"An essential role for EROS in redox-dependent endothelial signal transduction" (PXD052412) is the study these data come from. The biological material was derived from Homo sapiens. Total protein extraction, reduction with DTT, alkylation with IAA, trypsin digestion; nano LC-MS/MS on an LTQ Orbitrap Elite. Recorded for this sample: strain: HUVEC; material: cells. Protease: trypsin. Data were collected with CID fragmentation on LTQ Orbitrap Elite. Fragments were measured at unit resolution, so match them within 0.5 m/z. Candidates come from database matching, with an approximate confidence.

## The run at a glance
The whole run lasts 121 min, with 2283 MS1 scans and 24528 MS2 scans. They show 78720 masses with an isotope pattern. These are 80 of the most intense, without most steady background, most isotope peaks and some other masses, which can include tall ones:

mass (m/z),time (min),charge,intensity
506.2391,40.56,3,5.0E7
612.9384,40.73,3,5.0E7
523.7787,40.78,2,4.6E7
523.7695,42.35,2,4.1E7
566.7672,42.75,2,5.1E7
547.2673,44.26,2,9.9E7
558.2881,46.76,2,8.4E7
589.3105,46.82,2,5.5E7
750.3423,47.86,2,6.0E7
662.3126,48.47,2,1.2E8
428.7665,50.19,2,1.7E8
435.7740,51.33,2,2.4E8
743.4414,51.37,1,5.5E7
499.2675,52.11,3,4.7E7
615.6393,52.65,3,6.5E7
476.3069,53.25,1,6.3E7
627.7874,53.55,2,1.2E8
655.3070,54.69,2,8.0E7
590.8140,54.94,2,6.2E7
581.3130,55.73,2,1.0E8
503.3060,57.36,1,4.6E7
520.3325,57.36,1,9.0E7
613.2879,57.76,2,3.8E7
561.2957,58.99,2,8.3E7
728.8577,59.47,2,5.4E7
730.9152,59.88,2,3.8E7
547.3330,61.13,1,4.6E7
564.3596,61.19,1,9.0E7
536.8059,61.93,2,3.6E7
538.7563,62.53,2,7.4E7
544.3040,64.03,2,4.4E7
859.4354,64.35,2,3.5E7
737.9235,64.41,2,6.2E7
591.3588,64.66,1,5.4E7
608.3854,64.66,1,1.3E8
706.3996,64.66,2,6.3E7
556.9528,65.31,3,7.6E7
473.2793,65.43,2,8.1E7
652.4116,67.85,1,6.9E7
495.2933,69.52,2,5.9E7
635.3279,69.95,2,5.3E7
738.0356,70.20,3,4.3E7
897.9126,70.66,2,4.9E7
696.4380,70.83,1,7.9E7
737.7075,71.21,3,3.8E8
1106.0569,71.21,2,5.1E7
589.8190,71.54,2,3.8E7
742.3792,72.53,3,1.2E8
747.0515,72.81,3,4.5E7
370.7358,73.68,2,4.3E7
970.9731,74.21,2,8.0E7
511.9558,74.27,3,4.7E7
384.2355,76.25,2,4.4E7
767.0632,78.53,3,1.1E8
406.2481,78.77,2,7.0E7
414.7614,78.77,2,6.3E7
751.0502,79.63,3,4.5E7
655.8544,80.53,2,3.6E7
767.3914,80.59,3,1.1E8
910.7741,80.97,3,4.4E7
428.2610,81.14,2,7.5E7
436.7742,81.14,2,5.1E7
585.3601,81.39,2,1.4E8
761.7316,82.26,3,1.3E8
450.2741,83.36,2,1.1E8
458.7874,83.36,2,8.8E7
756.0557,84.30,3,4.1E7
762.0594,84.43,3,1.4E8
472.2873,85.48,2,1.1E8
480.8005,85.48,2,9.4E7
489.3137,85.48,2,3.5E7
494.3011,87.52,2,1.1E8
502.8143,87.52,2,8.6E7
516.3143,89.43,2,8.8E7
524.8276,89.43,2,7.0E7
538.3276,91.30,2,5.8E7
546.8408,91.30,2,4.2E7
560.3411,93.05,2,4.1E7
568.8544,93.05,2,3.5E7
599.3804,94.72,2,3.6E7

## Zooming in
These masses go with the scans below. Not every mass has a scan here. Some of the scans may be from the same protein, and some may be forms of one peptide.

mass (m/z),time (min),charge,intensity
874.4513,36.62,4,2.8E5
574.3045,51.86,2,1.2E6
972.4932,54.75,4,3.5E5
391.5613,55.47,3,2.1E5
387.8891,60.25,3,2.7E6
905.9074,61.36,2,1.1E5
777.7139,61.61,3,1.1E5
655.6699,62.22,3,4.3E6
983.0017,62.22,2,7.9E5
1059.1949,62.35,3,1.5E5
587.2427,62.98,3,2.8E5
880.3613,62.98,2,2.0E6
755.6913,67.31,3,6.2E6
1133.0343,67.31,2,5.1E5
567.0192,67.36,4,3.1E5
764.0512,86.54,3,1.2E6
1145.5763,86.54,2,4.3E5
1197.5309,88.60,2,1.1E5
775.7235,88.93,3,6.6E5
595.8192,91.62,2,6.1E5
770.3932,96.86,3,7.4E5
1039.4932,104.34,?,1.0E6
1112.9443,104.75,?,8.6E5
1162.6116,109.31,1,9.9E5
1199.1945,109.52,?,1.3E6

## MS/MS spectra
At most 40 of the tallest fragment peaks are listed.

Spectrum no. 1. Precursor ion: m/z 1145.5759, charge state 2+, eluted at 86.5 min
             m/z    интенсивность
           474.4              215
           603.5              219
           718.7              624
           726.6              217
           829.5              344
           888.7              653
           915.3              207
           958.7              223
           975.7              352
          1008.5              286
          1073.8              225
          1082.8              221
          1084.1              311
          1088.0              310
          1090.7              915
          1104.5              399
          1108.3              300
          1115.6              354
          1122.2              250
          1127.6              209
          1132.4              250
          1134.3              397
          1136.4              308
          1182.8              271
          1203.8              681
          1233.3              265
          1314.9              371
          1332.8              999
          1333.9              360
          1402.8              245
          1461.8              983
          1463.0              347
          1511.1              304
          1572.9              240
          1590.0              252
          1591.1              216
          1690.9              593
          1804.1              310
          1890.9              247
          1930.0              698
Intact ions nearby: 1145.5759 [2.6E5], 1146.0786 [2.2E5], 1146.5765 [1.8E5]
Best hit: SVNVSLTQEELDSGLDELSVR, 99%
Protein: PALM2-AKAP2 fusion protein (PALM2AKAP2, Q9Y2D5)
Annotated peaks:
ion	m/z
y4	474.4
y5	603.5
y6	718.7
y8	888.7
y9	975.7
y10	1090.7
y11	1203.8
y12	1332.8
y13	1461.8
y14	1590.0
y15	1690.9
y16	1804.1
y17	1890.9
b8	829.5
b9	958.7
b13	1402.8
b15	1572.9
b18	1930.0
y10-NH3	1073.8
b11-H2O	1182.8
prec-H2O 2+	1136.4
y12 isotope	1333.9
y14 isotope	1591.1

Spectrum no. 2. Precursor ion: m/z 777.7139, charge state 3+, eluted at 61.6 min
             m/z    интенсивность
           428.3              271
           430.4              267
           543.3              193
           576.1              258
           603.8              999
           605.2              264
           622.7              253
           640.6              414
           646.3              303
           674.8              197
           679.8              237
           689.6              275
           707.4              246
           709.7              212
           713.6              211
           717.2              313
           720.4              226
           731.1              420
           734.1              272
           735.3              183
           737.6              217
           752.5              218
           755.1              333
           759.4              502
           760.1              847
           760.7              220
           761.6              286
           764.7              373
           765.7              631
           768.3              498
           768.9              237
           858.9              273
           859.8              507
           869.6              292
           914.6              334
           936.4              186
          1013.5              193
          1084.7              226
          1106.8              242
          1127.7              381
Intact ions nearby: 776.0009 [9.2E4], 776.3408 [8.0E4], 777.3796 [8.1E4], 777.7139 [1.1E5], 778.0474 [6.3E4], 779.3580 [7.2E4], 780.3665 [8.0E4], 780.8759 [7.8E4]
Best hit: no confident match

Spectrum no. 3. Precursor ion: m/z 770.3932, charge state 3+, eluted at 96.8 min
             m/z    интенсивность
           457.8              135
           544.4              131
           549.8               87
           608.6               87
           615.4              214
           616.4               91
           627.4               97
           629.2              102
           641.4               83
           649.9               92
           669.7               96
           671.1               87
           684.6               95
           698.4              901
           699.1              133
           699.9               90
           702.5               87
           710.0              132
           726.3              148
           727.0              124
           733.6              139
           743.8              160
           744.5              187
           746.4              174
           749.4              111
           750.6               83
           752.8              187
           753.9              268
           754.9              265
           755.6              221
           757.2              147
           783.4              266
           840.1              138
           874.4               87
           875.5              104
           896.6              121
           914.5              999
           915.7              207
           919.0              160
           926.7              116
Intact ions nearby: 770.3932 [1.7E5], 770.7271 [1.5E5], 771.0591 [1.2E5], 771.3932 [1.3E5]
Best hit: SELETALGIGGFGYPAMAAINAR, 99%
Protein: Protein disulfide-isomerase A6 (PDIA6, Q15084)
Annotated peaks:
ion	m/z
y5	544.4
y6	615.4
y7	746.4
y12 2+	641.4
y17 2+	840.1
y18 2+	875.5
b7	744.5
b19 2+	919.0
y9 2+ or b9 2+	457.8
y14 2+ or b14 2+	698.4
y16 2+ or b8-H2O	783.4
y9 or b9	914.5
y6 isotope	616.4

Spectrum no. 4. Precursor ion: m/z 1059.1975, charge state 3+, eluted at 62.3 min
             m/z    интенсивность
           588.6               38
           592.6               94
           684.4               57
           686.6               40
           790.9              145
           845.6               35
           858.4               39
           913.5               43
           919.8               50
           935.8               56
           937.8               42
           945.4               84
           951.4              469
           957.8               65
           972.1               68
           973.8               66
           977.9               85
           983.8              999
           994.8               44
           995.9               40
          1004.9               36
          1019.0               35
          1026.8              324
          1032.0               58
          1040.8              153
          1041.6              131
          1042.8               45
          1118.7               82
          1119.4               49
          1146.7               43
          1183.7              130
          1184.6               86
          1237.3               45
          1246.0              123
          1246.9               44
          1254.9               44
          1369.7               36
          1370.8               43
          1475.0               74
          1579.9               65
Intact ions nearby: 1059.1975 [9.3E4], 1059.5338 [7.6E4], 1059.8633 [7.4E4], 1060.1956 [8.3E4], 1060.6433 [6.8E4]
Best hit: VKPPPS[Phospho]PTTEGPSLQPDLAPEEAAGTQRPK, 65%; alternatively VKPPPSPTTEGPS[Phospho]LQPDLAPEEAAGTQRPK, 20%
Protein: PALM2-AKAP2 fusion protein (PALM2AKAP2, Q9Y2D5)
Annotated peaks (best match):
ion	m/z
y9	957.8
y11	1183.7
y11 2+	592.6
y12	1254.9
y13 2+	684.4
y15	1579.9
y22 2+	1146.7
y27 3+	951.4
y28 2+	1475.0
y28 3+	983.8
y16-H2O 2+	845.6
b6-H3PO4	588.6
b14-H3PO4	1370.8
y27-H2O 3+ or y18-H2O 2+	945.4
y24 2+ or b24 2+	1246.0
prec-H3PO4 3+	1026.8
y11 isotope	1184.6

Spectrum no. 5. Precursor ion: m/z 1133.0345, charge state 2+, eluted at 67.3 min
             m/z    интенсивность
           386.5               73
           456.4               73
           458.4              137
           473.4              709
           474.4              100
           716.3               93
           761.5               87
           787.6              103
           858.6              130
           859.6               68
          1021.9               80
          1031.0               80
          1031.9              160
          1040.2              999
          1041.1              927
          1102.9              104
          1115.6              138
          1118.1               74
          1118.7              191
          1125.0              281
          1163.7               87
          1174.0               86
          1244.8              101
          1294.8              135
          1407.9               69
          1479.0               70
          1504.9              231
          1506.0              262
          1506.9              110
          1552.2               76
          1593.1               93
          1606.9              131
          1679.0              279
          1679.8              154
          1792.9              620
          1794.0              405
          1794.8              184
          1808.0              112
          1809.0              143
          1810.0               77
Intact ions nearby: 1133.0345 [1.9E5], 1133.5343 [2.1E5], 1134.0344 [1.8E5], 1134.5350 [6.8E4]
Best hit: ADRDESSPYAAMLAAQDVAQR, 99%
Protein: Small ribosomal subunit protein uS11 (RPS14, P62263)
Annotated peaks:
ion	m/z
y4	473.4
y7	787.6
y10	1102.9
y12	1244.8
y14	1504.9
y16	1679.0
y17	1808.0
y19 2+	1040.2
b4	458.4
b7	761.5
b11	1163.7
b12	1294.8
b14	1479.0
b17	1792.9
y4-NH3	456.4
y8 or b8	858.6
y4 isotope	474.4
y14 isotope	1506.0
y16 isotope	1679.8
b17 isotope	1794.0
y17 isotope	1809.0

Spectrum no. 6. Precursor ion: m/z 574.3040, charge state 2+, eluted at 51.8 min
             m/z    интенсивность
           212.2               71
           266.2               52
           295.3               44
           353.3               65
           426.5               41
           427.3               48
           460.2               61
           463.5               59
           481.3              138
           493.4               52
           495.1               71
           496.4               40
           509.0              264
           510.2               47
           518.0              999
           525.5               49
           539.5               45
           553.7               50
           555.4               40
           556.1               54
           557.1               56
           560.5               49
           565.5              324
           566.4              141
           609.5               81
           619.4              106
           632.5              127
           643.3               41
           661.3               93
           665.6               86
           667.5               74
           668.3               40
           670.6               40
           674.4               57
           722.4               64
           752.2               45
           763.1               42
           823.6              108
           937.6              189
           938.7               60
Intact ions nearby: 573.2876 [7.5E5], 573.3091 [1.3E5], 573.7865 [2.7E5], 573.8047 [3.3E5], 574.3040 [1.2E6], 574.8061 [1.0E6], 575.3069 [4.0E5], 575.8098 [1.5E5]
Best hit: LPNTLKPDSY, 99%
Protein: Aminopeptidase N (ANPEP, P15144)
Annotated peaks:
ion	m/z
y4	481.3
y5	609.5
y6	722.4
y7	823.6
y8	937.6
y9 2+	518.0
b4	426.5
b5	539.5
b6	667.5
y9-H2O 2+	509.0
prec-H2O 2+	565.5
b6 isotope	668.3

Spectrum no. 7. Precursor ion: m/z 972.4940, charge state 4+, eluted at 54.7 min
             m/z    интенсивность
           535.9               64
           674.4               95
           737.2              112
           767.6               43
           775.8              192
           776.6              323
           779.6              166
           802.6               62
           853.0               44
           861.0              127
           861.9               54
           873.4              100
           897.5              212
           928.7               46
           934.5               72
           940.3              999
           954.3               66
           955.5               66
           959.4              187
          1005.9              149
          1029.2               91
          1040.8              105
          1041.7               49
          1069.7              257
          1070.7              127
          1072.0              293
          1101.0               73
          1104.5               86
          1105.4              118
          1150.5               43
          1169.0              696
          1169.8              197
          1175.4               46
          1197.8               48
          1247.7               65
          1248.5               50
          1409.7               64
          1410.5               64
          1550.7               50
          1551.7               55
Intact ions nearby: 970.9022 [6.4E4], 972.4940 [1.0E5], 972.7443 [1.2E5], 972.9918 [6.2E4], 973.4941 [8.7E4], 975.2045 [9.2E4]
Best hit: RPLEQQQPHHIPTSAPVYQQPQQQPVAQSYGGYK isolated at M+1, 80%
Protein: LIM and SH3 domain protein 1 (LASP1, Q14847), if the peptide is right
Annotated peaks:
ion	m/z
y6	674.4
y7	802.6
y8	873.4
y10	1069.7
y11	1197.8
y14	1550.7
y14 2+	775.8
b15 2+	861.0
b18 2+	1040.8
b19 2+	1104.5
b19 3+	737.2
b20 2+	1169.0
b20 3+	779.6
b23 3+	897.5
b24 3+	940.3
b27 3+	1029.2
b28 3+	1072.0
b17 2+ or b8-H2O	959.4
y10 isotope	1070.7
y14 isotope	1551.7

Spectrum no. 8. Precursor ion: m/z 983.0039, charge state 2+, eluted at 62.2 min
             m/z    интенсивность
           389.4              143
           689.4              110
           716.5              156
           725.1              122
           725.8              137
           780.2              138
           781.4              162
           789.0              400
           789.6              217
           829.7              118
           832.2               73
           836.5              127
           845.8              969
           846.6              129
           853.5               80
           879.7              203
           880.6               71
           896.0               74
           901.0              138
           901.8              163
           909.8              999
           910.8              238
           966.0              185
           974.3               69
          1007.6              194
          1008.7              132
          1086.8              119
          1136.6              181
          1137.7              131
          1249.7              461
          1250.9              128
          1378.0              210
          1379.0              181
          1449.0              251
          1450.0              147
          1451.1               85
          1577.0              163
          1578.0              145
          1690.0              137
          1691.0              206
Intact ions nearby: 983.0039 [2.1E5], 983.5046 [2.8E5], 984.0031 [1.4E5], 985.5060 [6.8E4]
Best hit: KLHEEEIQELQAQIQE, 99%
Protein: Vimentin (VIM, P08670)
Annotated peaks:
ion	m/z
y3	389.4
y6	716.5
y7	829.7
y9	1086.8
b7	879.7
b8	1007.6
b9	1136.6
b10	1249.7
b11	1378.0
b12	1449.0
b12 2+	725.1
b13	1577.0
b13 2+	789.0
b14	1690.0
b14 2+	845.8
b15 2+	909.8
prec-H2O 2+	974.3
b7 isotope	880.6
b8 isotope	1008.7
b9 isotope	1137.7
b10 isotope	1250.9
b11 isotope	1379.0
b12 isotope	1450.0
b13 isotope	1578.0

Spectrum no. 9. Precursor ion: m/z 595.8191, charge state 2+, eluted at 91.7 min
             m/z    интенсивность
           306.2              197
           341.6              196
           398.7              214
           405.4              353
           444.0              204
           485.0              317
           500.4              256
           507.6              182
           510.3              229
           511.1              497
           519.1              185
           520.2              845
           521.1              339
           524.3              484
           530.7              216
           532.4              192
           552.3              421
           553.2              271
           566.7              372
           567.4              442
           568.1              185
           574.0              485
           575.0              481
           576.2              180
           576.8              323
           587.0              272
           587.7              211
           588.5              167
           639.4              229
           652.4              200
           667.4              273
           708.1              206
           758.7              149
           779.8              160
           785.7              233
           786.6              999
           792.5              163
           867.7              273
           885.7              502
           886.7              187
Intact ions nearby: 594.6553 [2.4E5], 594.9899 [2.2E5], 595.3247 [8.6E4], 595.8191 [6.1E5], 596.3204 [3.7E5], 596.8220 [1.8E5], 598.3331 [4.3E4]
Best hit: ITLPVDFVTAD, 45%
Protein: Phosphoglycerate kinase 1 (PGK1, P00558), if the peptide is right
Annotated peaks:
ion	m/z
y3	306.2
y4	405.4
y5	552.3
y6	667.4
b5	524.3
b6	639.4
b7	786.6
b8	885.7
b8-H2O	867.7
prec-H2O 2+	587.0
b8 isotope	886.7

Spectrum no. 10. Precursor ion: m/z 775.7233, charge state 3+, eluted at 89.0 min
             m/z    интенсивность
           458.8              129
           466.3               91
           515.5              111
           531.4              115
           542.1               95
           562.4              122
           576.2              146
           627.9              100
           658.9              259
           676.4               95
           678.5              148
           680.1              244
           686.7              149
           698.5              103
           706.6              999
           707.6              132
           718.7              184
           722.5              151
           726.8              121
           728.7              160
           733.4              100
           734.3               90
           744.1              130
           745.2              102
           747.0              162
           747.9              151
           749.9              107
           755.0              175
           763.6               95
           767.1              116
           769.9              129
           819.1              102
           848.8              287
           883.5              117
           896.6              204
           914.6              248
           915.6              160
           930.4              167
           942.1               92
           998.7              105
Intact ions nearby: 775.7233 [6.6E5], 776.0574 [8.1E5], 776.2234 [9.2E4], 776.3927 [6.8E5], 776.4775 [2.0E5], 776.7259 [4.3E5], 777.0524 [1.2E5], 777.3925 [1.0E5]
Best hit: SELETALGIGGFGYPAM[Oxidation]AAINAR, 55%
Protein: Protein disulfide-isomerase A6 (PDIA6, Q15084), if the peptide is right
Annotated peaks:
ion	m/z
y9	930.4
y14 2+	706.6
y18 2+	883.5
y20 2+	998.7
b14 2+	698.5
b15 2+	747.0
b5-H2O	542.1
b7 or y7-H2O	744.1
prec-H2O 3+	769.9

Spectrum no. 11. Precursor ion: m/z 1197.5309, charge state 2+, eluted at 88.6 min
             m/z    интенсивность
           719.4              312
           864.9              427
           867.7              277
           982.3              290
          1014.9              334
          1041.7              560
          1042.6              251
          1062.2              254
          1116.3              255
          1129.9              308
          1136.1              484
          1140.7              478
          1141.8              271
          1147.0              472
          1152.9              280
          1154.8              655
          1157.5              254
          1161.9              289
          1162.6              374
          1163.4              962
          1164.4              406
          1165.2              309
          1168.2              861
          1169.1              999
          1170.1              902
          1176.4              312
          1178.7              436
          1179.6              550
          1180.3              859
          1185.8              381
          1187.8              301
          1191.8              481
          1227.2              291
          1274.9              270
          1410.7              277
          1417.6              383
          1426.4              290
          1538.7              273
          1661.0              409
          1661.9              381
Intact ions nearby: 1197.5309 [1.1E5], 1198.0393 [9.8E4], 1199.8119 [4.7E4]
Best hit: ELYTLLN[Deamidated]ENYVEDDDNMFR, 25%; alternatively ELYTLLNENYVEDDDNMFR isolated at M+1, 20%
Protein: Glycylpeptide N-tetradecanoyltransferase 1 (NMT1, P30419) (or a close relative), if the peptide is right
Annotated peaks (best match):
ion	m/z
y8	1041.7
y9	1140.7
y11	1417.6
y13	1661.9
y8 isotope	1042.6
y9 isotope	1141.8

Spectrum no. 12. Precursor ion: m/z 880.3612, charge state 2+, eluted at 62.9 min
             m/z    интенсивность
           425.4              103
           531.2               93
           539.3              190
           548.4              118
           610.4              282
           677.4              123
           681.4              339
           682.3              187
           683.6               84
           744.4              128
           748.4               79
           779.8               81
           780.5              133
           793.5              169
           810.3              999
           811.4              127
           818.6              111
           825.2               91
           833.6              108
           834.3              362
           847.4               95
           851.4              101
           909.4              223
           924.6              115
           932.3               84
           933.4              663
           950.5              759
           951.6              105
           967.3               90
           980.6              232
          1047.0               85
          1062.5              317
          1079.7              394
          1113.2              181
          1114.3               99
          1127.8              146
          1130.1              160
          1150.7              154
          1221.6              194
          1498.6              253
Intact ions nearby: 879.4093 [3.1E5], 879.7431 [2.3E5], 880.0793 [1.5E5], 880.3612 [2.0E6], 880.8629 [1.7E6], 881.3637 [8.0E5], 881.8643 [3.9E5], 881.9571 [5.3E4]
Best hit: EMEENFAVEAANYQD, 99%
Protein: Vimentin (VIM, P08670)
Annotated peaks:
ion	m/z
y3	425.4
y4	539.3
y5	610.4
y6	681.4
y7	810.3
y8	909.4
y9	980.6
y10	1127.8
b6	780.5
b7	851.4
b8	950.5
b9	1079.7
b10	1150.7
b11	1221.6
b13	1498.6
y7-NH3	793.5
b9-NH3	1062.5
y6 isotope	682.3
y7 isotope	811.4
b8 isotope	951.6

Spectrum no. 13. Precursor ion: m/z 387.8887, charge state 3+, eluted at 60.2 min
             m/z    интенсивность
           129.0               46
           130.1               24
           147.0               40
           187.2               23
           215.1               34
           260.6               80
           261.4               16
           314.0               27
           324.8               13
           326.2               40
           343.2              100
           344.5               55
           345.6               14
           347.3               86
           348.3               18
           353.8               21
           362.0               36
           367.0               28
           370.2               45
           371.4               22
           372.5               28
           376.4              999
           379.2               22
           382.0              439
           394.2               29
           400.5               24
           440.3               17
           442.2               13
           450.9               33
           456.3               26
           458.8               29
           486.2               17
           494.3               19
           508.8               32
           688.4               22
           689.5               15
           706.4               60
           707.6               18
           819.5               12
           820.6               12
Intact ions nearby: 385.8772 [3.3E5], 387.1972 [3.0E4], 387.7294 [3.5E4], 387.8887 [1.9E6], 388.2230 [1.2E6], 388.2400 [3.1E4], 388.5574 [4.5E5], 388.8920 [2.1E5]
Best hit: EMTDVLKVVK, 99%
Protein: Transcription elongation factor SPT5 (SUPT5H, O00267)
Annotated peaks:
ion	m/z
y1	147.0
y6 2+	343.2
b3	362.0
b8 2+	458.8
y1-H2O	129.0
y4-NH3	456.3
prec-H2O 3+	382.0

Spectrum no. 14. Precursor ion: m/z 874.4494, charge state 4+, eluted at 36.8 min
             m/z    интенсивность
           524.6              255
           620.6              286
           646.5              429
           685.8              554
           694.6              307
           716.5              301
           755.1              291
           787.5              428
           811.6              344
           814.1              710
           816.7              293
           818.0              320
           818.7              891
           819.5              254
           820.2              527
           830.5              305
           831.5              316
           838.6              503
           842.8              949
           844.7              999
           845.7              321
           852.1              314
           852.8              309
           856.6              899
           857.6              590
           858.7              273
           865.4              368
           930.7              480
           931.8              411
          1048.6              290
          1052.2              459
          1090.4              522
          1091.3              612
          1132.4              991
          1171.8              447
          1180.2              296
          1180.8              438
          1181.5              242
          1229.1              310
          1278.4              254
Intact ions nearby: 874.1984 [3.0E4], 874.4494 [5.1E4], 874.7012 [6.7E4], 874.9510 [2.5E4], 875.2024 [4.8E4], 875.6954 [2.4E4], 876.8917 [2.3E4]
Best hit: KPPPAPQQPPPPPAPHPQQHPQQHPQN[Deamidated]QAHGK, 30%; alternatively KPPPAPQQPPPPPAPHPQQHPQQHPQNQAHGK isolated at M+1, 10%; alternatively KPPPAPQQPPPPPAPHPQQHPQQHPQNQ[Deamidated]AHGK, 10%; alternatively KPPPAPQQPPPPPAPHPQQHPQQ[Deamidated]HPQNQAHGK, 10%
Protein: Cytoskeleton-associated protein 4 (CKAP4, Q07065), if the peptide is right
Annotated peaks (best match):
ion	m/z
y20 2+	1132.4
y21 2+	1180.8
y21 3+	787.5
y22 2+	1229.1
b7	716.5
b8	844.7
b16 2+	818.0
b18 2+	930.7
b8 isotope	845.7

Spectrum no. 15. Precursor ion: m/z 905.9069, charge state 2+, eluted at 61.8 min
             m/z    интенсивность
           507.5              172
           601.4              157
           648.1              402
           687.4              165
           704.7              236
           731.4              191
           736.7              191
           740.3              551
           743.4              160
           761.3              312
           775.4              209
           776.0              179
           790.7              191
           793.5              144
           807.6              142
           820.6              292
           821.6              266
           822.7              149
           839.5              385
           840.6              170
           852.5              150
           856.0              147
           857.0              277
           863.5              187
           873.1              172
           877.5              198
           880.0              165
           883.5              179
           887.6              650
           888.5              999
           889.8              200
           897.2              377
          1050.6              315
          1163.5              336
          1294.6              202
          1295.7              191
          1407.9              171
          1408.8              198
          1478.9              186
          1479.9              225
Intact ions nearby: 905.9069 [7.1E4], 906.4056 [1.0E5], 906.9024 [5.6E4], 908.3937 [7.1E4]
Relative to scan 5, this peptide measures about 454.26 Da lighter. Recurring here: that scan's b7, b11, b12 and b14. Shifted by that mass: scan 5's y12 to 790.7 (y8 here), y14 to 1050.6 (y10 here).
Best hit: ADRDESSPYAAMLAAQD, 90%
Protein: Small ribosomal subunit protein uS11 (RPS14, P62263)
Annotated peaks:
ion	m/z
y8	790.7
y10	1050.6
b7	761.3
b11	1163.5
b12	1294.6
b13	1407.9
b14	1478.9
b14 2+	740.3
b15 2+	775.4
b16 2+	839.5
b7-H2O	743.4
y6 or b12 2+	648.1
prec-H2O 2+	897.2
b12 isotope	1295.7

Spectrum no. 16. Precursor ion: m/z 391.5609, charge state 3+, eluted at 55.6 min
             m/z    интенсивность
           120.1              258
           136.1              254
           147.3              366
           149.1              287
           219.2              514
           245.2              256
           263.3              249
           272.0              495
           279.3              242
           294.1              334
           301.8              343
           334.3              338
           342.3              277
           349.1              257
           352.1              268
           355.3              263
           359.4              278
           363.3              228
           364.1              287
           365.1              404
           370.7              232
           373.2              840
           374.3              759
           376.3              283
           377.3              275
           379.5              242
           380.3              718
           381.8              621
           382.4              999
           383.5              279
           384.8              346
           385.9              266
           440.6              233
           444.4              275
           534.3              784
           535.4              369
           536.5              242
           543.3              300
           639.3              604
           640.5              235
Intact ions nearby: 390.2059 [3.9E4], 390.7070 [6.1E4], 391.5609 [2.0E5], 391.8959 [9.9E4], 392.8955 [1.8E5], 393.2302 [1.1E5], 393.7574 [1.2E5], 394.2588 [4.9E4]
Best hit: not identified

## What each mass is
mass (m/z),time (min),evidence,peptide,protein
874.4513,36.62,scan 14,KPPPAPQQPPPPPAPHPQQHPQQHPQN[Deamidated]QAHGK (only a guess),"CKAP4, if the peptide is right"
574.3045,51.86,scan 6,LPNTLKPDSY,ANPEP
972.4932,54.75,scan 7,RPLEQQQPHHIPTSAPVYQQPQQQPVAQSYGGYK isolated at M+1 (uncertain),"LASP1, if the peptide is right"
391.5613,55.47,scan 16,unassigned,-
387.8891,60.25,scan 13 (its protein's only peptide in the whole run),EMTDVLKVVK,SUPT5H (rests on one peptide)
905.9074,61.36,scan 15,ADRDESSPYAAMLAAQD,RPS14
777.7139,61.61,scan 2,unassigned,-
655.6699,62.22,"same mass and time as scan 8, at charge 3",KLHEEEIQELQAQIQE,VIM
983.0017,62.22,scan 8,KLHEEEIQELQAQIQE,VIM
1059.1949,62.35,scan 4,VKPPPS[Phospho]PTTEGPSLQPDLAPEEAAGTQRPK (site uncertain),PALM2AKAP2
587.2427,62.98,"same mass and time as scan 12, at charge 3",EMEENFAVEAANYQD,VIM
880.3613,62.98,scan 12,EMEENFAVEAANYQD,VIM
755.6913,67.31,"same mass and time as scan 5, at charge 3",ADRDESSPYAAMLAAQDVAQR,RPS14
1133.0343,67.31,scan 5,ADRDESSPYAAMLAAQDVAQR,RPS14
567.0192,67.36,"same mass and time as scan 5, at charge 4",ADRDESSPYAAMLAAQDVAQR,RPS14
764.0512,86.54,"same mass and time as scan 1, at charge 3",SVNVSLTQEELDSGLDELSVR,PALM2AKAP2
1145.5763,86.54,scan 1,SVNVSLTQEELDSGLDELSVR,PALM2AKAP2
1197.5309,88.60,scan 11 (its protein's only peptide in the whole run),ELYTLLN[Deamidated]ENYVEDDDNMFR (only a guess),"NMT1 (or a close relative), if the peptide is right (rests on one peptide)"
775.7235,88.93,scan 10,SELETALGIGGFGYPAM[Oxidation]AAINAR (uncertain),"PDIA6, if the peptide is right"
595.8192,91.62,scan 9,ITLPVDFVTAD (only a guess),"PGK1, if the peptide is right"
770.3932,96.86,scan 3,SELETALGIGGFGYPAMAAINAR,PDIA6
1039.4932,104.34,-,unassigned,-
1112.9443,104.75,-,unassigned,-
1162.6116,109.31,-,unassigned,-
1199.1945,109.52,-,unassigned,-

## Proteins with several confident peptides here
- Scans 1 and 4: 2 peptides of PALM2-AKAP2 fusion protein (PALM2AKAP2, Q9Y2D5). These scans cover residues 692-712 and 1004-1033 of its 1103 residues.
- Scans 5 and 15: 2 peptides of Small ribosomal subunit protein uS11 (RPS14, P62263). These scans cover residues 64-84 of its 151 residues.
- Scans 8 and 12: 2 peptides of Vimentin (VIM, P08670). These scans cover residues 236-251 and 346-360 of its 466 residues.